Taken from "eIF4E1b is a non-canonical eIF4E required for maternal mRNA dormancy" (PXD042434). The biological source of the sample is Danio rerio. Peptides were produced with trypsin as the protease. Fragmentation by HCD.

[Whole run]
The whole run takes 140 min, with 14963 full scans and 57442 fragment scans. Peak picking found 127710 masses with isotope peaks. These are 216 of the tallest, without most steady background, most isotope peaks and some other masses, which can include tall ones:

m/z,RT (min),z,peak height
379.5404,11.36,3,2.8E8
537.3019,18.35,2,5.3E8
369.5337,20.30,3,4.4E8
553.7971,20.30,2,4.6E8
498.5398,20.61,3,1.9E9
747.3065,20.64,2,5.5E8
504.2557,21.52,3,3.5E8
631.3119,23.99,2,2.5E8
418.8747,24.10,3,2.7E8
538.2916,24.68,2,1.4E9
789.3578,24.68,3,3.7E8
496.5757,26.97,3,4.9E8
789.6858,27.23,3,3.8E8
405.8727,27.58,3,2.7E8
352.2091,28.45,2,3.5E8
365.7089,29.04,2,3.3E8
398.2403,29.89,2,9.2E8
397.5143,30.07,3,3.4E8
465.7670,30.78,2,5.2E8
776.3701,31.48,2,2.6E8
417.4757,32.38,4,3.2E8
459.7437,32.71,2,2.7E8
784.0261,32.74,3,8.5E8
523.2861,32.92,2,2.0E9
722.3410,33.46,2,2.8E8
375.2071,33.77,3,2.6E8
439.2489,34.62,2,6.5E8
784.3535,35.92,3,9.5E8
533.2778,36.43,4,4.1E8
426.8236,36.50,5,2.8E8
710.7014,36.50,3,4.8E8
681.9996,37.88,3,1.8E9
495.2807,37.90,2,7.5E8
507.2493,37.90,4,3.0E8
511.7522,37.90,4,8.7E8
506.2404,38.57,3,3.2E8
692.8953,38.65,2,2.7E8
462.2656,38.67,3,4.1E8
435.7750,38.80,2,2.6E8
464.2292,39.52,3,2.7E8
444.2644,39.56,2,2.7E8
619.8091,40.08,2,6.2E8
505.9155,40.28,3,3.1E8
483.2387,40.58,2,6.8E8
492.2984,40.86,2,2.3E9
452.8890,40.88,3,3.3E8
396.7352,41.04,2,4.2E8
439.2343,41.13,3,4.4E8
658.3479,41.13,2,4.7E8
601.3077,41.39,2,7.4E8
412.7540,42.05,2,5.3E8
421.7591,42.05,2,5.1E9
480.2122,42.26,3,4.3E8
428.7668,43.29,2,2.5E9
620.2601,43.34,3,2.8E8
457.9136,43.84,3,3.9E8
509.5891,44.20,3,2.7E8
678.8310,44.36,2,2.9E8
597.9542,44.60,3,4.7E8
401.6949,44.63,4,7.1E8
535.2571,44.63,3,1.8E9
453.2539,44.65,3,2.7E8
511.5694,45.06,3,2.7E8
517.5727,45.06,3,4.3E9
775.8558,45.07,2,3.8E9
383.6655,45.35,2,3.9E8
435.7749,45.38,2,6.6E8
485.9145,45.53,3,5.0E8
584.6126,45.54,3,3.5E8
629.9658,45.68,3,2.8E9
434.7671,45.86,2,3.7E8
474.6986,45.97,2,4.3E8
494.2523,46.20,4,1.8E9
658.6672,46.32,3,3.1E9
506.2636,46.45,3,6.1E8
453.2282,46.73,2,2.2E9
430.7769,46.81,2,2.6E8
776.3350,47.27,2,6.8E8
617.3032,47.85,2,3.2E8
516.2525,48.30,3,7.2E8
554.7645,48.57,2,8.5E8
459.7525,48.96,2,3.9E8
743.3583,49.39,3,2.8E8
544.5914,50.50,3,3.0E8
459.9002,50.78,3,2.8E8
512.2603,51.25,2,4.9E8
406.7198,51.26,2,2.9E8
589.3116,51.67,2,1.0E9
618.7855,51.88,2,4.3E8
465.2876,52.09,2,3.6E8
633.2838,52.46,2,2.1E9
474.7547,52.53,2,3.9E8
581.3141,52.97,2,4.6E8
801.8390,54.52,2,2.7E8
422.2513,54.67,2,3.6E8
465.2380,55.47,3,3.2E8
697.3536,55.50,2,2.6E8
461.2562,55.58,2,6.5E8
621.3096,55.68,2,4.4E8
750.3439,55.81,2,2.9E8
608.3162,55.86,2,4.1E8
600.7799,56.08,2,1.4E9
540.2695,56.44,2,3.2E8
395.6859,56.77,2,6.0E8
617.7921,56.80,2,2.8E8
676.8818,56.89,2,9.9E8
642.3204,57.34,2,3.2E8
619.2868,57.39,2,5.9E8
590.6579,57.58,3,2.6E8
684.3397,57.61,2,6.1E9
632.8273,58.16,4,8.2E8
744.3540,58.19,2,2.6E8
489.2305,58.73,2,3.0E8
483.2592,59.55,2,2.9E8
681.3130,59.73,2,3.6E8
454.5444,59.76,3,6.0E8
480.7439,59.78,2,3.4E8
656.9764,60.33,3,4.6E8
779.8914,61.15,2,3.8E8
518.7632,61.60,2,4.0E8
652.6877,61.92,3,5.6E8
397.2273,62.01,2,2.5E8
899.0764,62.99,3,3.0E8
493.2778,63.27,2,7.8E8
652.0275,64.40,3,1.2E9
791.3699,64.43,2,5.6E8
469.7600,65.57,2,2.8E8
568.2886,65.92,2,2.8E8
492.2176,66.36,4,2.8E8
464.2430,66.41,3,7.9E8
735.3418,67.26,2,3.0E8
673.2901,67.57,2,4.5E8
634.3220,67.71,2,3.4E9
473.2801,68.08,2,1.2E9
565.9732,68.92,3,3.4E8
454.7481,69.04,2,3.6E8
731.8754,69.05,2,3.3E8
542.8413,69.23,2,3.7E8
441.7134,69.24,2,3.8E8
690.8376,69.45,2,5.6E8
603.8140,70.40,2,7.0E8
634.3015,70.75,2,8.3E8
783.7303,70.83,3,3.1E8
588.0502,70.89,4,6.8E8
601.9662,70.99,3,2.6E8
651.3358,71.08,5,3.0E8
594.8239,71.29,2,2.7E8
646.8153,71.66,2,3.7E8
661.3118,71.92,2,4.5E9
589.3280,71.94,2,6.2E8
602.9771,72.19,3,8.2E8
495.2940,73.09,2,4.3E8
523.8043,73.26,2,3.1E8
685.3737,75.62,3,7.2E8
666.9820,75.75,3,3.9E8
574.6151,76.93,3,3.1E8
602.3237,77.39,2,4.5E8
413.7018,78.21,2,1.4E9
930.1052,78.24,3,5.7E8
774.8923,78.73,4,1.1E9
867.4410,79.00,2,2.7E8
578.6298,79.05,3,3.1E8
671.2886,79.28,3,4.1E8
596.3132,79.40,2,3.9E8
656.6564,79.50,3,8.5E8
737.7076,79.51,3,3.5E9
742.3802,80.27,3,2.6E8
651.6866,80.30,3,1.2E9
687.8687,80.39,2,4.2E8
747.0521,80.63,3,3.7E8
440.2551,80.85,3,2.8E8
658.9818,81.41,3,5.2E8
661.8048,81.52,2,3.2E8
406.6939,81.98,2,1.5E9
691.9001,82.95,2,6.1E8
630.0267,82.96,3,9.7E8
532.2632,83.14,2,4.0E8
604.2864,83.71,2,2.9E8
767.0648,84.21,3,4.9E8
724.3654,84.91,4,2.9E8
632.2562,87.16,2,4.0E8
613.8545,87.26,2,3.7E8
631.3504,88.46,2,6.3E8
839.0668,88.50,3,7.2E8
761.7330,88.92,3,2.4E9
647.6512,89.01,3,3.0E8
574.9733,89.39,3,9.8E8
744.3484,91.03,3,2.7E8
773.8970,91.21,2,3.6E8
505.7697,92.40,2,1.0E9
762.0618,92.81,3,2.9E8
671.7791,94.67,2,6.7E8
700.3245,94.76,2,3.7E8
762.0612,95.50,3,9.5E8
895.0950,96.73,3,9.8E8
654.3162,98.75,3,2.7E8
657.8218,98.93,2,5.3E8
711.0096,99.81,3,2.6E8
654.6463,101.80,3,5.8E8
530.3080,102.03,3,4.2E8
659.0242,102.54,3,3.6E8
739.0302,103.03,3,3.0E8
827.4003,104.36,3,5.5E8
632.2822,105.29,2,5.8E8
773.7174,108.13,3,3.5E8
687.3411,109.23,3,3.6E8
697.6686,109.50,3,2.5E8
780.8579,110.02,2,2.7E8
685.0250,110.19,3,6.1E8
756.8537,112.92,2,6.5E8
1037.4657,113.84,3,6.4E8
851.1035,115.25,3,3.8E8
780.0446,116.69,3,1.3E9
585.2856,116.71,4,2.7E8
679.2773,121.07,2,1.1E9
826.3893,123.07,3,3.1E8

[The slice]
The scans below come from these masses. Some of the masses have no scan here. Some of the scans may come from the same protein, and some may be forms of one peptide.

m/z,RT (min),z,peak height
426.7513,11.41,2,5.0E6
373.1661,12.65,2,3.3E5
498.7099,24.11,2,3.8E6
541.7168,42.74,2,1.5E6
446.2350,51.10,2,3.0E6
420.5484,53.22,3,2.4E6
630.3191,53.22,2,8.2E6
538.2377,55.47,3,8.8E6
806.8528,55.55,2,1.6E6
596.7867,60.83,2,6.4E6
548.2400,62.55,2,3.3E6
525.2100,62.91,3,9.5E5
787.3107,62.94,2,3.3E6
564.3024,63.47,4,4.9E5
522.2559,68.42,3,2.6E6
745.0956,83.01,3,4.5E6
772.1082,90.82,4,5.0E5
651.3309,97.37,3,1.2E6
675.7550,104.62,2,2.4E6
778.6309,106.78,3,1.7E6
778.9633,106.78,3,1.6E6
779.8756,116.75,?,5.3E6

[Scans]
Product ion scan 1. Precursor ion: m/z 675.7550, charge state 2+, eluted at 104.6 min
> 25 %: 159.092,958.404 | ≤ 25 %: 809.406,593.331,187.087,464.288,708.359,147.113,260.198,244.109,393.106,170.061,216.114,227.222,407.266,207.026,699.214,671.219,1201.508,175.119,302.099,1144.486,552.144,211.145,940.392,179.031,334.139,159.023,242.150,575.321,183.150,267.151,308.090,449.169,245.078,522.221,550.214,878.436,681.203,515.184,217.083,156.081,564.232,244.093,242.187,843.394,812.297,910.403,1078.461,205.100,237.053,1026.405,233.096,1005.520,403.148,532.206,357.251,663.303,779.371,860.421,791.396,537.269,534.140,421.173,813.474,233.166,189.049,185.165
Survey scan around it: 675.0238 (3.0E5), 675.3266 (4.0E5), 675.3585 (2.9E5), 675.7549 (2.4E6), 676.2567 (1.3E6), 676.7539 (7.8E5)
Proposed peptide: C[+45.9877]GWC[+45.9877]TDEGFLK (prob. 90%)
Protein: Integrin beta (itgb1b, Q3YAA0)
Peak labels: 147.113 [y1 +K], 260.198 [y2 +L], 407.266 [y3 +F], 464.288 [y4 +G], 593.331 [y5 +E], 708.359 [y6 +D], 809.406 [y7 +T], 958.404 [y8 +C[+45.9877]], 1144.486 [y9 +W], 1201.508 [y10 +G], 207.026 [b2 +C[+45.9877]G], 393.106 [b3 +W], 242.187 [y2-H2O], 575.321 [y5-H2O], 791.396 [y7-H2O], 940.392 [y8-H2O], 564.232 [y9-NH3^2], 179.031 [a2], 205.100 [internal-GF], 216.114 [internal-GW-CO], 217.083 [internal-TD], 244.109 [internal-GW], 245.078 [internal-DE], 302.099 [internal-DEG], 334.139 [internal-EGF], 403.148 [internal-TDEG], 449.169 [internal-DEGF], 159.092 [imm(W)]

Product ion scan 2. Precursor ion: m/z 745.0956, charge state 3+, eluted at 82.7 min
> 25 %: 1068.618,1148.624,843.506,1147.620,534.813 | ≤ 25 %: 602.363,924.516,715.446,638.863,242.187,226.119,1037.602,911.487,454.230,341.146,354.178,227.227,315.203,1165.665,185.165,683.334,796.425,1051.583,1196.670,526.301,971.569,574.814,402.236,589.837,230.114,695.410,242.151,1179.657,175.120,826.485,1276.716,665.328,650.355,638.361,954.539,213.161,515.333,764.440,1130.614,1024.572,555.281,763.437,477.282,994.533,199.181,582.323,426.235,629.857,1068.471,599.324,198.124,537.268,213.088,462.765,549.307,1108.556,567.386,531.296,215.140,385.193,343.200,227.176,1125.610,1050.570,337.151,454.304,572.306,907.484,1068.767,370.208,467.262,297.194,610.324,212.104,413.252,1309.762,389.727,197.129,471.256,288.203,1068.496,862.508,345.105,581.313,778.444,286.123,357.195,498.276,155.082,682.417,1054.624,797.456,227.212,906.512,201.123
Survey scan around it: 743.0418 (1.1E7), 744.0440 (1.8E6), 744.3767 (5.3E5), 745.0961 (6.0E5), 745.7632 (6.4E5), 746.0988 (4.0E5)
Proposed peptide: LKPDQITQIQPQQLSLNLR (prob. 99%)
Protein: Integrin beta (itgb1b, Q3YAA0)
Peak labels: 175.120 [y1 +R], 288.203 [y2 +L], 515.333 [y4 +LN], 602.363 [y5 +S], 715.446 [y6 +L], 843.506 [y7 +Q], 971.569 [y8 +Q], 1068.618 [y9 +P], 534.813 [y9^2], 1196.670 [y10 +Q], 1309.762 [y11 +I], 826.485 [y14^2 +ITQ], 242.187 [b2 +LK], 582.323 [b5 +PDQ], 695.410 [b6 +I], 924.516 [b8 +TQ], 462.765 [b8^2], 1037.602 [b9 +I], 1165.665 [b10 +Q], 413.252 [y7-H2O^2], 954.539 [y8-NH3], 477.282 [y8-H2O^2], 1051.583 [y9-NH3], 526.301 [y9-NH3^2], 1179.657 [y10-NH3], 589.837 [y10-H2O^2], 778.444 [b7-H2O], 389.727 [b7-H2O^2], 906.512 [b8-H2O], 907.484 [b8-NH3], 1148.624 [b10-NH3], 574.814 [b10-NH3^2], 197.129 [internal-IT-H2O], 198.124 [internal-QP-CO], 201.123 [internal-LS], 212.104 [internal-TQ-H2O], 213.088 [internal-PD], 215.140 [internal-IT], 226.119 [internal-QP], 230.114 [internal-TQ], 242.151 [internal-QI], 341.146 [internal-PDQ], 343.200 [internal-QIT], 354.178 [internal-QPQ], 370.208 [internal-QIQ], 454.230 [internal-PDQI], 467.262 [internal-QIQP], 471.256 [internal-QITQ], 555.281 [internal-PDQIT], 683.334 [internal-PDQITQ]

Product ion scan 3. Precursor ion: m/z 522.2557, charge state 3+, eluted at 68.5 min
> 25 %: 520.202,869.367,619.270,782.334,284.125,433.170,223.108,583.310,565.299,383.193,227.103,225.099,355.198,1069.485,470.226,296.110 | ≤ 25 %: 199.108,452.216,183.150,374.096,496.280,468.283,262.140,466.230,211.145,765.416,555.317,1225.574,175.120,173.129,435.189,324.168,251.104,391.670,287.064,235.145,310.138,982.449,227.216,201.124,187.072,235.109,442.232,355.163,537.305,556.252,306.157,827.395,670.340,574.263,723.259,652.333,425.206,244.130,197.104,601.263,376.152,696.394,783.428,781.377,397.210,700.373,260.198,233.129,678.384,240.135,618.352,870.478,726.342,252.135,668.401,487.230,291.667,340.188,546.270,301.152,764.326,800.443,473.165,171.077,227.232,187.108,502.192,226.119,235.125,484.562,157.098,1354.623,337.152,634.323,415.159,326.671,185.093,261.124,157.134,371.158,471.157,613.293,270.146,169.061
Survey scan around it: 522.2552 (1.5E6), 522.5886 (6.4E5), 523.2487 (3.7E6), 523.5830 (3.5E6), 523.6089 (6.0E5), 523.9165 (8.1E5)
Proposed peptide: LPEGVSISYVSHC[+45.9877]K (prob. 90%)
Protein: Integrin beta (itgb1b, Q3YAA0)
Peak labels: 296.110 [y2 +C[+45.9877]K], 433.170 [y3 +H], 520.202 [y4 +S], 619.270 [y5 +V], 310.138 [y5^2], 782.334 [y6 +Y], 391.670 [y6^2], 869.367 [y7 +S], 435.189 [y7^2], 982.449 [y8 +I], 1069.485 [y9 +S], 1225.574 [y11 +GV], 613.293 [y11^2], 1354.623 [y12 +E], 726.342 [y13^2 +P], 484.562 [y13^3], 211.145 [b2 +LP], 340.188 [b3 +E], 397.210 [b4 +G], 496.280 [b5 +V], 583.310 [b6 +S], 696.394 [b7 +I], 783.428 [b8 +S], 415.159 [y3-H2O], 502.192 [y4-H2O], 601.263 [y5-H2O], 764.326 [y6-H2O], 565.299 [b6-H2O], 678.384 [b7-H2O], 765.416 [b8-H2O], 183.150 [a2], 468.283 [a5], 555.317 [a6], 668.401 [a7], 157.098 [internal-GV], 169.061 [internal-EG-H2O], 173.129 [internal-SI-CO], 187.072 [internal-EG], 187.108 [internal-VS], 197.104 [internal-SH-CO], 199.108 [internal-PE-CO], 201.124 [internal-SI], 223.108 [internal-SY-CO], 225.099 [internal-SH], 226.119 [internal-GVS-H2O], 227.103 [internal-PE], 244.130 [internal-GVS], 251.104 [internal-SY], 284.125 [internal-PEG], 287.064 [internal-HC[+45.9877]], 306.157 [internal-VSH-H2O], 324.168 [internal-VSH], 374.096 [internal-SHC[+45.9877]], 383.193 [internal-PEGV], 470.226 [internal-PEGVS], 473.165 [internal-VSHC[+45.9877]], 487.230 [internal-YVSH]

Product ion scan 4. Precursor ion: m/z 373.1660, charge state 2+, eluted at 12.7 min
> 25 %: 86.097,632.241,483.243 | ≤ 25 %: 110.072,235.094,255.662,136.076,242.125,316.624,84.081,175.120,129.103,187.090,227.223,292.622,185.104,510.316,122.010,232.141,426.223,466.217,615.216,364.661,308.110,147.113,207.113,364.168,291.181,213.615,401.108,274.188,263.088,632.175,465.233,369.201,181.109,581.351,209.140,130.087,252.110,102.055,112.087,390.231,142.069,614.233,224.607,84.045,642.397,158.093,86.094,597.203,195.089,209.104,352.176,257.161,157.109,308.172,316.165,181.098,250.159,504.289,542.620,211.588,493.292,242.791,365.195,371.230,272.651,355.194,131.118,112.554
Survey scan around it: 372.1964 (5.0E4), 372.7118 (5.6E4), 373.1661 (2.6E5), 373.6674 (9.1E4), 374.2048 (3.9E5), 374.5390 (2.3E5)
Proposed peptide: LC[+45.9877]GGHGR (prob. 90%)
Protein: Integrin beta (itgb1b, Q3YAA0)
Peak labels: 175.120 [y1 +R], 232.141 [y2 +G], 369.201 [y3 +H], 426.223 [y4 +G], 213.615 [y4^2], 483.243 [y5 +G], 242.125 [y5^2], 632.241 [y6 +C[+45.9877]], 316.624 [y6^2], 263.088 [b2 +LC[+45.9877]], 157.109 [y1-H2O], 158.093 [y1-NH3], 352.176 [y3-NH3], 466.217 [y5-NH3], 615.216 [y6-NH3], 308.110 [y6-NH3^2], 235.094 [a2], 195.089 [internal-GH], 252.110 [internal-GGH], 401.108 [internal-C[+45.9877]GGH], 86.097 [imm(L/I)], 110.072 [imm(H)], 112.087 [imm(R-NH3)]

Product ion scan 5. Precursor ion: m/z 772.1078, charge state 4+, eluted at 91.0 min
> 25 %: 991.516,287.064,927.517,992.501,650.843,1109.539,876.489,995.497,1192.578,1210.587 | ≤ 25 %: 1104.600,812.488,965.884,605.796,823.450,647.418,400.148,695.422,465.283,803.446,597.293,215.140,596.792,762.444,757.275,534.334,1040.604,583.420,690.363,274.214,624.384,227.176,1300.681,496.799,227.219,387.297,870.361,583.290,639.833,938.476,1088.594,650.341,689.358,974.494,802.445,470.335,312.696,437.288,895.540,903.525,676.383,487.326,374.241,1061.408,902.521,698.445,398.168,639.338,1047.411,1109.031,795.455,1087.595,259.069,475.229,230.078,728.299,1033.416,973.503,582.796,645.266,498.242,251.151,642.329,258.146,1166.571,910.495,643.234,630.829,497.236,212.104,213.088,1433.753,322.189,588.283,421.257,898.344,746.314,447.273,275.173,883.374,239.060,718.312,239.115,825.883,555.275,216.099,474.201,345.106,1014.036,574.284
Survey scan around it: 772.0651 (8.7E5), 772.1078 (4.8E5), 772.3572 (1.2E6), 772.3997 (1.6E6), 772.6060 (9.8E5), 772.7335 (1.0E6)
Proposed peptide: C[+45.9877]HLQDNIYTMSHYYDYPSIAHLVQK (prob. 90%)
Protein: Integrin beta (itgb1b, Q3YAA0)
Peak labels: 275.173 [y2 +QK], 374.241 [y3 +V], 487.326 [y4 +L], 624.384 [y5 +H], 312.696 [y5^2], 695.422 [y6 +A], 895.540 [y8 +SI], 496.799 [y9^2 +P], 1433.753 [y12 +YDY], 287.064 [b2 +C[+45.9877]H], 400.148 [b3 +L], 643.234 [b5 +QD], 757.275 [b6 +N], 870.361 [b7 +I], 965.884 [b15^2], 1047.411 [b16^2 +Y], 258.146 [y2-NH3], 259.069 [a2]

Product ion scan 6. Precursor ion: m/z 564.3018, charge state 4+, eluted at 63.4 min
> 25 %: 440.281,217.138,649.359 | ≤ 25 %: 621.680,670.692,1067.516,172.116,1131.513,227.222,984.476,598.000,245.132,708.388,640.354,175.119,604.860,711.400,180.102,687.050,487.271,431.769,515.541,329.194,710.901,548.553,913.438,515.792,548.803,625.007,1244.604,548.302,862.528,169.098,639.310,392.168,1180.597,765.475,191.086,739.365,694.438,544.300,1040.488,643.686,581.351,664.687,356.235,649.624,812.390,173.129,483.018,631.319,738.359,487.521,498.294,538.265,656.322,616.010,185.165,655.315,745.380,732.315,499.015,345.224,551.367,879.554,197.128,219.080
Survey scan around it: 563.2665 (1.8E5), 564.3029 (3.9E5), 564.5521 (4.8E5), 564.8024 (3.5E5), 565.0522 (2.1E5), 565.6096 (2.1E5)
Proposed peptide: MIM[Oxidation]ATNRPDTLDPALLRPGR (prob. 95%)
Protein: 26S proteasome regulatory subunit 10B (psmc6, Q6DRD2)
Peak labels: 175.119 [y1 +R], 329.194 [y3 +PG], 356.235 [y6^2 +LLR], 879.554 [y8 +PA], 440.281 [y8^2], 604.860 [y11^2 +TLD], 710.901 [y13^2 +PD], 598.000 [y16^3 +TNR], 621.680 [y17^3 +A], 670.692 [y18^3 +M[Oxidation]], 708.388 [y19^3 +I], 245.132 [b2 +MI], 392.168 [b3 +M[Oxidation]], 581.351 [y5-NH3], 694.438 [y6-NH3], 765.475 [y7-NH3], 862.528 [y8-NH3], 431.769 [y8-NH3^2], 913.438 [b8-H2O], 217.138 [a2], 548.302 [precursor-CH4SO^4], 169.098 [internal-PA], 191.086 [internal-M[Oxidation]A-CO], 219.080 [internal-M[Oxidation]A], 551.367 [internal-PALLR], 548.553 [precursor-CH4SO^4 13C], 548.803 [precursor-CH4SO^4 13C2], 711.400 [y13^2 13C]

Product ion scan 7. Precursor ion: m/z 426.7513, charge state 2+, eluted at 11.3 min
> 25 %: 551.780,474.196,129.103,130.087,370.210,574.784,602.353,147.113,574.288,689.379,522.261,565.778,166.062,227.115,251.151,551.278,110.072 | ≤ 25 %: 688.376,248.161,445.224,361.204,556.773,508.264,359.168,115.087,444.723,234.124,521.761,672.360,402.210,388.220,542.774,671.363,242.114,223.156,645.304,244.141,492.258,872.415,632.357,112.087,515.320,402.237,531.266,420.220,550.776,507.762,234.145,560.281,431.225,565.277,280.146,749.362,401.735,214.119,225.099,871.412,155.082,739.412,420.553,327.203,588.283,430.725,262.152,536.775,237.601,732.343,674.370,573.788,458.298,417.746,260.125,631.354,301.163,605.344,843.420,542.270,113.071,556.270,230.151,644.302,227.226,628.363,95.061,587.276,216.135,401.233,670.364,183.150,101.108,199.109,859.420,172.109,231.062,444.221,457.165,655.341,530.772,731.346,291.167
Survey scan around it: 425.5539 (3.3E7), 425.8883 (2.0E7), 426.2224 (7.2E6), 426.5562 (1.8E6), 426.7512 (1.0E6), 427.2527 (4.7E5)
Proposed peptide: IHSGPITK (prob. 99%)
Protein: 26S proteasome regulatory subunit 10B (psmc6, Q6DRD2)
Peak labels: 147.113 [y1 +K], 248.161 [y2 +T], 458.298 [y4 +PI], 515.320 [y5 +G], 602.353 [y6 +S], 739.412 [y7 +H], 370.210 [y7^2], 251.151 [b2 +IH], 492.258 [b5 +SGP], 605.344 [b6 +I], 129.103 [y1-H2O], 130.087 [y1-NH3], 230.151 [y2-H2O], 361.204 [y7-H2O^2], 688.376 [b7-H2O], 223.156 [a2], 417.746 [precursor-H2O^2], 242.114 [internal-SGP], 101.108 [imm(K)], 110.072 [imm(H)]
Probable co-eluting peptide: SRDDLGSRPGSK (3+), giving 234.145 [y2], 244.141 [b2], 291.167 [y3], 359.168 [b3], 388.220 [y4], 474.196 [b4], 587.276 [b5], 631.354 [y6], 644.302 [b6]

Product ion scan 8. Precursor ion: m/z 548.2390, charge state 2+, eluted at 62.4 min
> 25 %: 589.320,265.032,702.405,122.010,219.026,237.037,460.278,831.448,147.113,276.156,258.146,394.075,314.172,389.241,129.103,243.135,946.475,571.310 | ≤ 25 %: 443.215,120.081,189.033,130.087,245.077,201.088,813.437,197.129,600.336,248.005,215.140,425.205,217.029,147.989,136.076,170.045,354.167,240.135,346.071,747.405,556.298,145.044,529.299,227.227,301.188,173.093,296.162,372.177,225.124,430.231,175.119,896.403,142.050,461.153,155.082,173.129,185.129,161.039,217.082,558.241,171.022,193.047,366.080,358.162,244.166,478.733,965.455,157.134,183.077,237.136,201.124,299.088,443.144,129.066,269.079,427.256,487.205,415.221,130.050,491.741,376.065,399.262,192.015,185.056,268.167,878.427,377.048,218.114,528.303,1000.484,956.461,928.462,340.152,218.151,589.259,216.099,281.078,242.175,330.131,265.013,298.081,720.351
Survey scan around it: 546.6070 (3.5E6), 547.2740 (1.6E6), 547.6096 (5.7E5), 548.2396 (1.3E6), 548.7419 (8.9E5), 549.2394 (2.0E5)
Proposed peptide: C[+45.9877]DEIEALEK (prob. 90%)
Protein: Integrin beta (itgb1b, Q3YAA0)
Peak labels: 147.113 [y1 +K], 276.156 [y2 +E], 389.241 [y3 +L], 460.278 [y4 +A], 589.320 [y5 +E], 702.405 [y6 +I], 831.448 [y7 +E], 946.475 [y8 +D], 265.032 [b2 +C[+45.9877]D], 394.075 [b3 +E], 129.103 [y1-H2O], 130.087 [y1-NH3], 258.146 [y2-H2O], 571.310 [y5-H2O], 813.437 [y7-H2O], 928.462 [y8-H2O], 376.065 [b3-H2O], 122.010 [a1], 237.037 [a2], 366.080 [a3], 157.134 [internal-AL-CO], 173.093 [internal-EA-CO], 183.077 [internal-EA-H2O], 185.129 [internal-AL], 201.088 [internal-EA], 215.140 [internal-EI-CO], 217.082 [internal-DE-CO], 225.124 [internal-EI-H2O], 243.135 [internal-EI], 245.077 [internal-DE], 296.162 [internal-IEA-H2O], 314.172 [internal-IEA], 340.152 [internal-DEI-H2O], 354.167 [internal-EIE-H2O], 358.162 [internal-DEI], 372.177 [internal-EIE], 427.256 [internal-IEAL], 443.215 [internal-EIEA], 487.205 [internal-DEIE]

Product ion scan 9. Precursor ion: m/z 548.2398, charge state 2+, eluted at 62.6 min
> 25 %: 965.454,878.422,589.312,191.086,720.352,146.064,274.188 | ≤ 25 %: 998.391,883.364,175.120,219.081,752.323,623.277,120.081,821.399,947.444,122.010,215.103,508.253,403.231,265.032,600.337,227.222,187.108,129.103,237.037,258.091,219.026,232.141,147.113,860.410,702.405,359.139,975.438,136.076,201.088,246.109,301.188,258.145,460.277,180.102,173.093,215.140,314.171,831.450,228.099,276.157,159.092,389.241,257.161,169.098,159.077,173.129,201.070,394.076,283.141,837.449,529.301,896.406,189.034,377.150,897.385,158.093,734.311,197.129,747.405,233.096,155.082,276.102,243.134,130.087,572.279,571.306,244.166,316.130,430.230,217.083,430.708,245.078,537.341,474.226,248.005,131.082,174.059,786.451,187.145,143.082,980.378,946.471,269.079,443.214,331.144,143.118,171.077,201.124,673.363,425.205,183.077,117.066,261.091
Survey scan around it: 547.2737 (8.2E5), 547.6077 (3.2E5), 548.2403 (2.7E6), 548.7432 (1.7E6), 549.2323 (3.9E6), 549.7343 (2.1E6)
Same precursor as scan 8 and at about the same time. Recurring here: that scan's b3, y1, y2, y3, y4, y6, y7 and y8.
Proposed peptide: C[+45.9877]DEIEALEK (prob. 90%)
Protein: Integrin beta (itgb1b, Q3YAA0)
Peak labels: 147.113 [y1 +K], 276.157 [y2 +E], 389.241 [y3 +L], 460.277 [y4 +A], 702.405 [y6 +IE], 831.450 [y7 +E], 946.471 [y8 +D], 265.032 [b2 +C[+45.9877]D], 394.076 [b3 +E], 129.103 [y1-H2O], 130.087 [y1-NH3], 258.145 [y2-H2O], 571.306 [y5-H2O], 122.010 [a1], 237.037 [a2]
Probable co-eluting peptide: VDMEDFEGR (2+), giving 175.120 [y1], 215.103 [b2], 232.141 [y2], 508.253 [y4], 623.277 [y5], 752.323 [y6], 883.364 [y7], 998.391 [y8]

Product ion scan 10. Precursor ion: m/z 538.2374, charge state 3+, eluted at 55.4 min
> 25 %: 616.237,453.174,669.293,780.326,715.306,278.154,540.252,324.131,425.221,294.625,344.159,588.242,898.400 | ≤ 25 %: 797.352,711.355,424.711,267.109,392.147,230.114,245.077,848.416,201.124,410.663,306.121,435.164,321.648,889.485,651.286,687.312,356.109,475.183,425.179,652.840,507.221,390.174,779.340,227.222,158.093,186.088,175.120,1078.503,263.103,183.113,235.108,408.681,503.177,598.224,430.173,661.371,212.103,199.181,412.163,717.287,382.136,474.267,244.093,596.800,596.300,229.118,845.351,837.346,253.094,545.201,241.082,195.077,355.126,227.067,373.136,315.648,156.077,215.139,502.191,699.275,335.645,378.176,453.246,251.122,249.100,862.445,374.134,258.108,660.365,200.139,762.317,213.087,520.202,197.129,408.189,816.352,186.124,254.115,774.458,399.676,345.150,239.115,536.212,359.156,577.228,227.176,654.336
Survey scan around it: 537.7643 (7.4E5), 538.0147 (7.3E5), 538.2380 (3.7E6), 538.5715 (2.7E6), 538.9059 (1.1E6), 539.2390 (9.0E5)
Proposed peptide: ADHEYVTQEDFMK (prob. 99%)
Protein: 26S proteasome regulatory subunit 10B (psmc6, Q6DRD2)
Peak labels: 278.154 [y2 +MK], 425.221 [y3 +F], 540.252 [y4 +D], 669.293 [y5 +E], 797.352 [y6 +Q], 898.400 [y7 +T], 324.131 [b3 +ADH], 453.174 [b4 +E], 616.237 [b5 +Y], 715.306 [b6 +V], 816.352 [b7 +T], 408.681 [b7^2], 651.286 [y5-H2O], 779.340 [y6-H2O], 780.326 [y6-NH3], 390.174 [y6-H2O^2], 306.121 [b3-H2O], 435.164 [b4-H2O], 598.224 [b5-H2O], 399.676 [b7-H2O^2], 425.179 [a4], 588.242 [a5], 687.312 [a6], 183.113 [internal-VT-H2O], 201.124 [internal-VT], 212.103 [internal-TQ-H2O], 227.067 [internal-ED-H2O], 230.114 [internal-TQ], 235.108 [internal-DF-CO], 239.115 [internal-HE-CO], 245.077 [internal-ED], 249.100 [internal-HE-H2O], 253.094 [internal-DH], 258.108 [internal-QE], 263.103 [internal-DF], 267.109 [internal-HE], 355.126 [internal-QED-H2O], 359.156 [internal-TQE], 373.136 [internal-QED], 374.134 [internal-EDF-H2O], 382.136 [internal-DHE], 392.147 [internal-EDF], 412.163 [internal-HEY-H2O], 430.173 [internal-HEY], 520.202 [internal-QEDF], 545.201 [internal-DHEY]
Probable co-eluting peptide: LDGSEDQVLITEHGDLGHGR (4+), giving 175.120 [y1], 229.118 [b2], 654.336 [y6], 711.355 [y7], 848.416 [y8], 1078.503 [y10]

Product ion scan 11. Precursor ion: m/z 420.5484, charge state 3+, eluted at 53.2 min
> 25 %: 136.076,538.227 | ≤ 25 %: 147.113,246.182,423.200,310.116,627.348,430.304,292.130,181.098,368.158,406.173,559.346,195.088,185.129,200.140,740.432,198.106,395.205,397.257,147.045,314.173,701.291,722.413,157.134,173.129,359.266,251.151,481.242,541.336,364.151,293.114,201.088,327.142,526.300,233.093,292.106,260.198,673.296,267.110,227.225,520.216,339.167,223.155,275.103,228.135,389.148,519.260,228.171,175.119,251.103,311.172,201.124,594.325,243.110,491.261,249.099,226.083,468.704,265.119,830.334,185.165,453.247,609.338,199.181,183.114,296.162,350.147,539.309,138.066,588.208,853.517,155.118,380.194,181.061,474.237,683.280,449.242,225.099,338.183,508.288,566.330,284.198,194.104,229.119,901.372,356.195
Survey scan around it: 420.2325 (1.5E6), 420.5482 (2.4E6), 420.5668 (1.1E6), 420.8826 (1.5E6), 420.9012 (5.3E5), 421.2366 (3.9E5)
Proposed peptide: HGDIDYEAIVK (prob. 99%)
Protein: 26S proteasome regulatory subunit 10B (psmc6, Q6DRD2)
Peak labels: 147.113 [y1 +K], 246.182 [y2 +V], 359.266 [y3 +I], 430.304 [y4 +A], 559.346 [y5 +E], 722.413 [y6 +Y], 195.088 [b2 +HG], 310.116 [b3 +D], 423.200 [b4 +I], 538.227 [b5 +D], 701.291 [b6 +Y], 830.334 [b7 +E], 901.372 [b8 +A], 228.171 [y2-H2O], 541.336 [y5-H2O], 292.106 [b3-H2O], 520.216 [b5-H2O], 683.280 [b6-H2O], 395.205 [a4], 673.296 [a6], 157.134 [internal-AI-CO], 185.129 [internal-AI], 201.088 [internal-EA], 201.124 [internal-DI-CO], 229.119 [internal-DI], 265.119 [internal-YE-CO], 275.103 [internal-YE-H2O], 284.198 [internal-AIV], 293.114 [internal-YE], 296.162 [internal-EAI-H2O], 314.173 [internal-EAI], 364.151 [internal-YEA], 136.076 [imm(Y)]
Probable co-eluting peptide: YQNLLTEHLK (3+), giving 260.198 [y2], 292.130 [b2], 397.257 [y3], 406.173 [b3], 519.260 [b4], 526.300 [y4], 627.348 [y5], 740.432 [y6], 853.517 [y7]

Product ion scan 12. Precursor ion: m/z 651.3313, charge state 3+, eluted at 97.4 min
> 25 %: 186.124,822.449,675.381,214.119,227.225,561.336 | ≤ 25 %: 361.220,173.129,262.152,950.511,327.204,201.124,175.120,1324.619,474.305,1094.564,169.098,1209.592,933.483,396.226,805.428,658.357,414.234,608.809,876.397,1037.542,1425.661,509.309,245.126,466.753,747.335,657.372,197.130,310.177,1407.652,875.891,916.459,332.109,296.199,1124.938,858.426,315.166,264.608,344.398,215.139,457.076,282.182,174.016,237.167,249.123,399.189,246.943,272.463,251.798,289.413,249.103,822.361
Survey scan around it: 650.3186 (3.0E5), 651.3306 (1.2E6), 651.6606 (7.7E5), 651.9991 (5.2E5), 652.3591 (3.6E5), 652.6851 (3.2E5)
Proposed peptide: NVLSLTDDGSQFNSLVSR (prob. 99%)
Protein: Integrin beta (itgb1b, Q3YAA0)
Peak labels: 175.120 [y1 +R], 262.152 [y2 +S], 361.220 [y3 +V], 474.305 [y4 +L], 561.336 [y5 +S], 675.381 [y6 +N], 822.449 [y7 +F], 950.511 [y8 +Q], 1037.542 [y9 +S], 1094.564 [y10 +G], 1209.592 [y11 +D], 1324.619 [y12 +D], 1425.661 [y13 +T], 214.119 [b2 +NV], 327.204 [b3 +L], 414.234 [b4 +S], 858.426 [b8], 245.126 [y2-NH3], 657.372 [y6-H2O], 658.357 [y6-NH3], 805.428 [y7-NH3], 933.483 [y8-NH3], 466.753 [y8-H2O^2], 1407.652 [y13-H2O], 310.177 [b3-NH3], 396.226 [b4-H2O], 509.309 [b5-H2O], 186.124 [a2], 173.129 [internal-LS-CO], 197.130 [internal-LT-H2O], 201.124 [internal-LS], 215.139 [internal-LT], 315.166 [internal-NSL], 332.109 [internal-TDD]

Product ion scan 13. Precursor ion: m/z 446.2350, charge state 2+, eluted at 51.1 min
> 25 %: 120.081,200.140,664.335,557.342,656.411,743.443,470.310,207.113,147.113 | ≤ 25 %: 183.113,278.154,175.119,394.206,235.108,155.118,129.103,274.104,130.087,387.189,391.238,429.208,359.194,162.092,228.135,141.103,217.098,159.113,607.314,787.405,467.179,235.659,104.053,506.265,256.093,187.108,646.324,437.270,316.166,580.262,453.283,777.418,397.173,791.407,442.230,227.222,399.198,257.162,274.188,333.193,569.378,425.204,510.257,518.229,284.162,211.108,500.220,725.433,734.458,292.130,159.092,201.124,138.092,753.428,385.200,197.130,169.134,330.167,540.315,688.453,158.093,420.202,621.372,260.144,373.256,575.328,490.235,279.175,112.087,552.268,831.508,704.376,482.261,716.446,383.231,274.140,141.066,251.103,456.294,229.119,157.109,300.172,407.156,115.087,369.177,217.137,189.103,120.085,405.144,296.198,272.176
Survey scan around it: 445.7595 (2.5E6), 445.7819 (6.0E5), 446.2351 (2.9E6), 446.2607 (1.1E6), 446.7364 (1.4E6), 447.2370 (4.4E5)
Proposed peptide: NLGTDLMK (prob. 99%)
Protein: Integrin beta (itgb1b, Q3YAA0)
Peak labels: 147.113 [y1 +K], 278.154 [y2 +M], 391.238 [y3 +L], 506.265 [y4 +D], 607.314 [y5 +T], 664.335 [y6 +G], 777.418 [y7 +L], 228.135 [b2 +NL], 129.103 [y1-H2O], 130.087 [y1-NH3], 260.144 [y2-H2O], 646.324 [y6-H2O], 211.108 [b2-NH3], 369.177 [b4-NH3], 200.140 [a2], 257.162 [a3], 256.093 [internal-GTD-H2O], 274.104 [internal-GTD], 330.167 [internal-TDL], 387.189 [internal-LGTD], 104.053 [imm(M)]
Probable co-eluting peptide: FSVSPVVR (2+), giving 175.119 [y1], 235.108 [b2], 274.188 [y2], 373.256 [y3], 470.310 [y4], 557.342 [y5], 656.411 [y6], 743.443 [y7]

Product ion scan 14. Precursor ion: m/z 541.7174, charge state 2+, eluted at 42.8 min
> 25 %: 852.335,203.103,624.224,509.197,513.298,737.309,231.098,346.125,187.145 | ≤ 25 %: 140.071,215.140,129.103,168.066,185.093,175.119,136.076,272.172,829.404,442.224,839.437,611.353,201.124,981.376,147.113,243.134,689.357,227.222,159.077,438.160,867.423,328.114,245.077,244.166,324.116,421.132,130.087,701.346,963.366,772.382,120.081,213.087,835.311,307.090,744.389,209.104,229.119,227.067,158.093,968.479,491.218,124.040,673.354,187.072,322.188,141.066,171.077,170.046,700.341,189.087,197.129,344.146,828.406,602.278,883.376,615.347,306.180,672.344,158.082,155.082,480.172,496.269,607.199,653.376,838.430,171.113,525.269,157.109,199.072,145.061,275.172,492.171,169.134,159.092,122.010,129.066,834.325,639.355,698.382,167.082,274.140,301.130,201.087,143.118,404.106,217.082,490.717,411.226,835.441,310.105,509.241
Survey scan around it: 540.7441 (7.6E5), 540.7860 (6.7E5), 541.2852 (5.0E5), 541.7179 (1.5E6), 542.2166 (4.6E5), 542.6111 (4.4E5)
Proposed peptide: TEDLDANC[+45.9877]R (prob. 90%)
Protein: Integrin beta (itgb1b, Q3YAA0)
Peak labels: 175.119 [y1 +R], 324.116 [y2 +C[+45.9877]], 438.160 [y3 +N], 509.197 [y4 +A], 624.224 [y5 +D], 737.309 [y6 +L], 852.335 [y7 +D], 981.376 [y8 +E], 231.098 [b2 +TE], 346.125 [b3 +D], 157.109 [y1-H2O], 158.093 [y1-NH3], 307.090 [y2-NH3], 421.132 [y3-NH3], 492.171 [y4-NH3], 607.199 [y5-NH3], 834.325 [y7-H2O], 835.311 [y7-NH3], 963.366 [y8-H2O], 213.087 [b2-H2O], 328.114 [b3-H2O], 203.103 [a2], 159.077 [internal-DA-CO], 187.072 [internal-DA], 201.124 [internal-DL-CO], 217.082 [internal-ED-CO], 227.067 [internal-ED-H2O], 229.119 [internal-DL], 245.077 [internal-ED], 344.146 [internal-DLD]

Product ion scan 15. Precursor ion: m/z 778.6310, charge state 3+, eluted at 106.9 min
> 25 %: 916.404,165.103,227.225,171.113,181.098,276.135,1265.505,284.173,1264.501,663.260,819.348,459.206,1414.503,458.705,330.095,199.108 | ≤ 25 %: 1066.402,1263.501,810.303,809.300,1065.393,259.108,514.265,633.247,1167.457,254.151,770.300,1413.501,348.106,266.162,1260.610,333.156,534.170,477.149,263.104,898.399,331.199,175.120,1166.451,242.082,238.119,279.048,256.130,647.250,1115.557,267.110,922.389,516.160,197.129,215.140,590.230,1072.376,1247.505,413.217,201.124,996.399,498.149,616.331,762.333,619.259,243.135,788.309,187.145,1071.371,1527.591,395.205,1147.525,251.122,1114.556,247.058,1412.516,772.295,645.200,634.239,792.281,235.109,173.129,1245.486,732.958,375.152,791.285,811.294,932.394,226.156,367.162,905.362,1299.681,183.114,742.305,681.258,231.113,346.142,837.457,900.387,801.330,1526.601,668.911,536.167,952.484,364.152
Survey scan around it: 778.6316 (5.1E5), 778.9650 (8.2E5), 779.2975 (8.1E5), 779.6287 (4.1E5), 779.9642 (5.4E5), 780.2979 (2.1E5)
Proposed peptide: FQGPTC[+45.9877]EIC[+45.9877]PTC[+45.9877]PGVC[+45.9877]TEHK (prob. 90%)
Protein: Integrin beta (itgb1b, Q3YAA0)
Peak labels: 284.173 [y2 +HK], 413.217 [y3 +E], 514.265 [y4 +T], 663.260 [y5 +C[+45.9877]], 762.333 [y6 +V], 819.348 [y7 +G], 916.404 [y8 +P], 458.705 [y8^2], 1065.393 [y9 +C[+45.9877]], 1166.451 [y10 +T], 1263.501 [y11 +P], 1412.516 [y12 +C[+45.9877]], 276.135 [b2 +FQ], 333.156 [b3 +G], 809.300 [b7], 922.389 [b8 +I], 1071.371 [b9 +C[+45.9877]], 266.162 [y2-H2O], 395.205 [y3-H2O], 801.330 [y7-H2O], 898.399 [y8-H2O], 1245.486 [y11-H2O], 259.108 [b2-NH3], 791.285 [b7-H2O], 792.281 [b7-NH3], 905.362 [b8-NH3], 238.119 [internal-GPT-H2O], 254.151 [internal-PGV], 256.130 [internal-GPT], 330.095 [internal-PTC[+45.9877]-H2O], 348.106 [internal-PTC[+45.9877]], 477.149 [internal-PTC[+45.9877]E], 590.230 [internal-PTC[+45.9877]EI], 459.206 [y8^2 13C], 810.303 [b7 13C], 1066.402 [y9 13C], 1072.376 [b9 13C], 1167.457 [y10 13C]

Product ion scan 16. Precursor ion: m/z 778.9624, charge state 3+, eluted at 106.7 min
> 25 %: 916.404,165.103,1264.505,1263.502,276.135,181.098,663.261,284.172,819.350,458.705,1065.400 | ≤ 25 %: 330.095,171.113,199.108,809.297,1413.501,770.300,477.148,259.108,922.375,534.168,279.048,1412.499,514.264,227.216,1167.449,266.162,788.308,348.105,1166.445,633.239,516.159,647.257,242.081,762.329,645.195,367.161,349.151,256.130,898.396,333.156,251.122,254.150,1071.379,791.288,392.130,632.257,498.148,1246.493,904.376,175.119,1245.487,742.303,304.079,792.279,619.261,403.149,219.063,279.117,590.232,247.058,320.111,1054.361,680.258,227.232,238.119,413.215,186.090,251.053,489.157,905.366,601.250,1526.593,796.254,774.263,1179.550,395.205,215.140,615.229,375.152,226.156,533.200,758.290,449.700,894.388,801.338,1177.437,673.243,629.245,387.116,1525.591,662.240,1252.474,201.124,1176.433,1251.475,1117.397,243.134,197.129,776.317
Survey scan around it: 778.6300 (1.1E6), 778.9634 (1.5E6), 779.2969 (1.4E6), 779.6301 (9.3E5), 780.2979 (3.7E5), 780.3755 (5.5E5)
Proposed peptide: FQGPTC[+45.9877]EIC[+45.9877]PTC[+45.9877]PGVC[+45.9877]TEHK as its M+1 isotope (prob. 90%)
Protein: Integrin beta (itgb1b, Q3YAA0)
Peak labels: 284.172 [y2 +HK], 413.215 [y3 +E], 514.264 [y4 +T], 663.261 [y5 +C[+45.9877]], 762.329 [y6 +V], 819.350 [y7 +G], 916.404 [y8 +P], 458.705 [y8^2], 1065.400 [y9 +C[+45.9877]], 533.200 [y9^2], 1166.445 [y10 +T], 1263.502 [y11 +P], 632.257 [y11^2], 1412.499 [y12 +C[+45.9877]], 1525.591 [y13 +I], 276.135 [b2 +FQ], 333.156 [b3 +G], 680.258 [b6 +PTC[+45.9877]], 809.297 [b7 +E], 922.375 [b8 +I], 1071.379 [b9 +C[+45.9877]], 266.162 [y2-H2O], 395.205 [y3-H2O], 801.338 [y7-H2O], 898.396 [y8-H2O], 449.700 [y8-H2O^2], 1245.487 [y11-H2O], 259.108 [b2-NH3], 662.240 [b6-H2O], 791.288 [b7-H2O], 904.376 [b8-H2O], 1054.361 [b9-NH3], 1251.475 [b11-H2O], 894.388 [a8], 171.113 [internal-PT-CO], 181.098 [internal-PT-H2O], 199.108 [internal-PT], 215.140 [internal-EI-CO], 219.063 [internal-C[+45.9877]P-CO], 238.119 [internal-GPT-H2O], 243.134 [internal-EI], 247.058 [internal-C[+45.9877]P], 251.053 [internal-TC[+45.9877]], 254.150 [internal-PGV], 256.130 [internal-GPT], 279.048 [internal-C[+45.9877]E], 304.079 [internal-C[+45.9877]PG], 330.095 [internal-PTC[+45.9877]-H2O], 348.105 [internal-PTC[+45.9877]], 392.130 [internal-C[+45.9877]EI], 403.149 [internal-C[+45.9877]PGV], 477.148 [internal-PTC[+45.9877]E], 590.232 [internal-PTC[+45.9877]EI], 601.250 [internal-PTC[+45.9877]PGV], 633.239 [internal-PGVC[+45.9877]TE], 1167.449 [y10 13C], 1246.493 [y11-H2O 13C], 1252.474 [b11-H2O 13C], 1264.505 [y11 13C], 1413.501 [y12 13C], 1526.593 [y13 13C]

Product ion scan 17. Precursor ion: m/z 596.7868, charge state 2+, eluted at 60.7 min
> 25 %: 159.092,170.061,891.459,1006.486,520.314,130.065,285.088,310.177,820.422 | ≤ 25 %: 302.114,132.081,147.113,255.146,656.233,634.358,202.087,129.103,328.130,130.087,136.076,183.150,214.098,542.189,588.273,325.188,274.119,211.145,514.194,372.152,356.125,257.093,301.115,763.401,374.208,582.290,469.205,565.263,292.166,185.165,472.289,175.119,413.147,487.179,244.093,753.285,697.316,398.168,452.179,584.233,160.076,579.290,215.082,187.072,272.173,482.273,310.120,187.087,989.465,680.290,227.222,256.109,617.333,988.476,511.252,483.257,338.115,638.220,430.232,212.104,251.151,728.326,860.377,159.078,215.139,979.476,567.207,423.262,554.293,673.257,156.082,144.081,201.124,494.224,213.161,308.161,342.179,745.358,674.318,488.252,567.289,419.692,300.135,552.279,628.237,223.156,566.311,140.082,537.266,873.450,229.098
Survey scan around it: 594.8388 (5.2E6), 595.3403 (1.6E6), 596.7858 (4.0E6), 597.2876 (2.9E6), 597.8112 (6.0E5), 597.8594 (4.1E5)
Proposed peptide: WDAGENPIYK (prob. 99%)
Protein: Integrin beta (itgb1b, Q3YAA0)
Peak labels: 147.113 [y1 +K], 310.177 [y2 +Y], 423.262 [y3 +I], 520.314 [y4 +P], 634.358 [y5 +N], 763.401 [y6 +E], 820.422 [y7 +G], 891.459 [y8 +A], 1006.486 [y9 +D], 302.114 [b2 +WD], 673.257 [b6], 129.103 [y1-H2O], 130.087 [y1-NH3], 292.166 [y2-H2O], 617.333 [y5-NH3], 873.450 [y8-H2O], 988.476 [y9-H2O], 989.465 [y9-NH3], 656.233 [b6-NH3], 753.285 [b7-NH3], 274.119 [a2], 588.273 [precursor-NH3^2], 159.078 [internal-DA-CO], 183.150 [internal-PI-CO], 187.072 [internal-DA], 211.145 [internal-PI], 212.104 [internal-NP], 244.093 [internal-EN], 301.115 [internal-GEN], 325.188 [internal-NPI], 372.152 [internal-AGEN], 374.208 [internal-PIY], 398.168 [internal-GENP], 488.252 [internal-NPIY], 136.076 [imm(Y)], 159.092 [imm(W)]

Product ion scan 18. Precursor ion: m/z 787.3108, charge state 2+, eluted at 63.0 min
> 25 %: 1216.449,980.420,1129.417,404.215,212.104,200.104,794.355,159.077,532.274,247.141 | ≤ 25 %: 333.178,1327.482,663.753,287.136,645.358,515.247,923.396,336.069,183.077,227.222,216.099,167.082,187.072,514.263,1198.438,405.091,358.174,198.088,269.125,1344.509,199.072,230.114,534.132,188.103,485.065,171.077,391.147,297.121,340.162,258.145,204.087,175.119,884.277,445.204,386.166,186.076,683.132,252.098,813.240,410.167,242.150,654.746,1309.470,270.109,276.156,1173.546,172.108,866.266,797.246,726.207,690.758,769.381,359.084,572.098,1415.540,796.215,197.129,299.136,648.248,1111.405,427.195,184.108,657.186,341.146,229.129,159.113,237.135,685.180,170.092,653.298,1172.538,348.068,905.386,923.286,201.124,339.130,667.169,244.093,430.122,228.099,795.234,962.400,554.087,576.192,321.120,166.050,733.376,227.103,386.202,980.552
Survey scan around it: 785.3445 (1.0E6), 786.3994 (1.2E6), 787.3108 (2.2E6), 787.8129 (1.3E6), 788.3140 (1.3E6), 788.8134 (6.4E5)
Proposed peptide: ASAQSC[+45.9877]GEC[+45.9877]IQAGEK (prob. 90%)
Protein: Integrin beta (itgb1b, Q3YAA0)
Peak labels: 276.156 [y2 +EK], 333.178 [y3 +G], 404.215 [y4 +A], 532.274 [y5 +Q], 645.358 [y6 +I], 794.355 [y7 +C[+45.9877]], 923.396 [y8 +E], 980.420 [y9 +G], 1129.417 [y10 +C[+45.9877]], 1216.449 [y11 +S], 1344.509 [y12 +Q], 1415.540 [y13 +A], 159.077 [b2 +AS], 230.114 [b3 +A], 358.174 [b4 +Q], 445.204 [b5 +S], 258.145 [y2-H2O], 386.202 [y4-H2O], 514.263 [y5-H2O], 515.247 [y5-NH3], 905.386 [y8-H2O], 962.400 [y9-H2O], 1111.405 [y10-H2O], 1198.438 [y11-H2O], 1327.482 [y12-NH3], 663.753 [y12-H2O^2], 212.104 [b3-H2O], 340.162 [b4-H2O], 341.146 [b4-NH3], 427.195 [b5-H2O], 576.192 [b6-H2O], 172.108 [internal-AQ-CO], 187.072 [internal-GE], 188.103 [internal-QS-CO], 198.088 [internal-QS-H2O], 200.104 [internal-AQ], 216.099 [internal-QS], 242.150 [internal-IQ], 269.125 [internal-SAQ-H2O], 287.136 [internal-SAQ], 336.069 [internal-C[+45.9877]GE], 386.166 [internal-QAGE], 391.147 [internal-C[+45.9877]IQ], 485.065 [internal-C[+45.9877]GEC[+45.9877]]

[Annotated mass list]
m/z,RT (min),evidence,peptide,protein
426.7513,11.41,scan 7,IHSGPITK,psmc6
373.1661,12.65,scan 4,LC[+45.9877]GGHGR,itgb1b
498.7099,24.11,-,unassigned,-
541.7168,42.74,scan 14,TEDLDANC[+45.9877]R,itgb1b
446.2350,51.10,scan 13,NLGTDLMK,itgb1b
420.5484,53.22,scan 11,HGDIDYEAIVK,psmc6
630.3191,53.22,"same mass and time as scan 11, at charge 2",HGDIDYEAIVK,psmc6
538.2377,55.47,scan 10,ADHEYVTQEDFMK,psmc6
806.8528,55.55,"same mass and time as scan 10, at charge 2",ADHEYVTQEDFMK,psmc6
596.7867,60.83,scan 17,WDAGENPIYK,itgb1b
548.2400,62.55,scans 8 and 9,C[+45.9877]DEIEALEK,itgb1b
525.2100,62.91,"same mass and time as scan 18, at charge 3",ASAQSC[+45.9877]GEC[+45.9877]IQAGEK,itgb1b
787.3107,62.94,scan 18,ASAQSC[+45.9877]GEC[+45.9877]IQAGEK,itgb1b
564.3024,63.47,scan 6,MIM[Oxidation]ATNRPDTLDPALLRPGR,psmc6
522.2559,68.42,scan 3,LPEGVSISYVSHC[+45.9877]K,itgb1b
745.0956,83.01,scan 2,LKPDQITQIQPQQLSLNLR,itgb1b
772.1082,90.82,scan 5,C[+45.9877]HLQDNIYTMSHYYDYPSIAHLVQK,itgb1b
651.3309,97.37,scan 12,NVLSLTDDGSQFNSLVSR,itgb1b
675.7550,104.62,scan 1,C[+45.9877]GWC[+45.9877]TDEGFLK,itgb1b
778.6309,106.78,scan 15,FQGPTC[+45.9877]EIC[+45.9877]PTC[+45.9877]PGVC[+45.9877]TEHK,itgb1b
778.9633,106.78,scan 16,FQGPTC[+45.9877]EIC[+45.9877]PTC[+45.9877]PGVC[+45.9877]TEHK as its M+1 isotope,itgb1b
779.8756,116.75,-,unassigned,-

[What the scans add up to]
- Scans 1, 2, 3, 4, 5, 8, 9, 12, 13, 14, 15, 16, 17 and 18: 12 peptides of Integrin beta (itgb1b, Q3YAA0). These scans cover residues 27-52, 61-69, 102-120, 160-167, 217-234, 297-321, 385-398, 506-514, 564-570, 622-641 and 772-781 of its 795 residues.
- Scans 6, 7, 10 and 11: 4 peptides of 26S proteasome regulatory subunit 10B (psmc6, Q6DRD2). These scans cover residues 275-294, 315-333 and 357-369 of its 389 residues.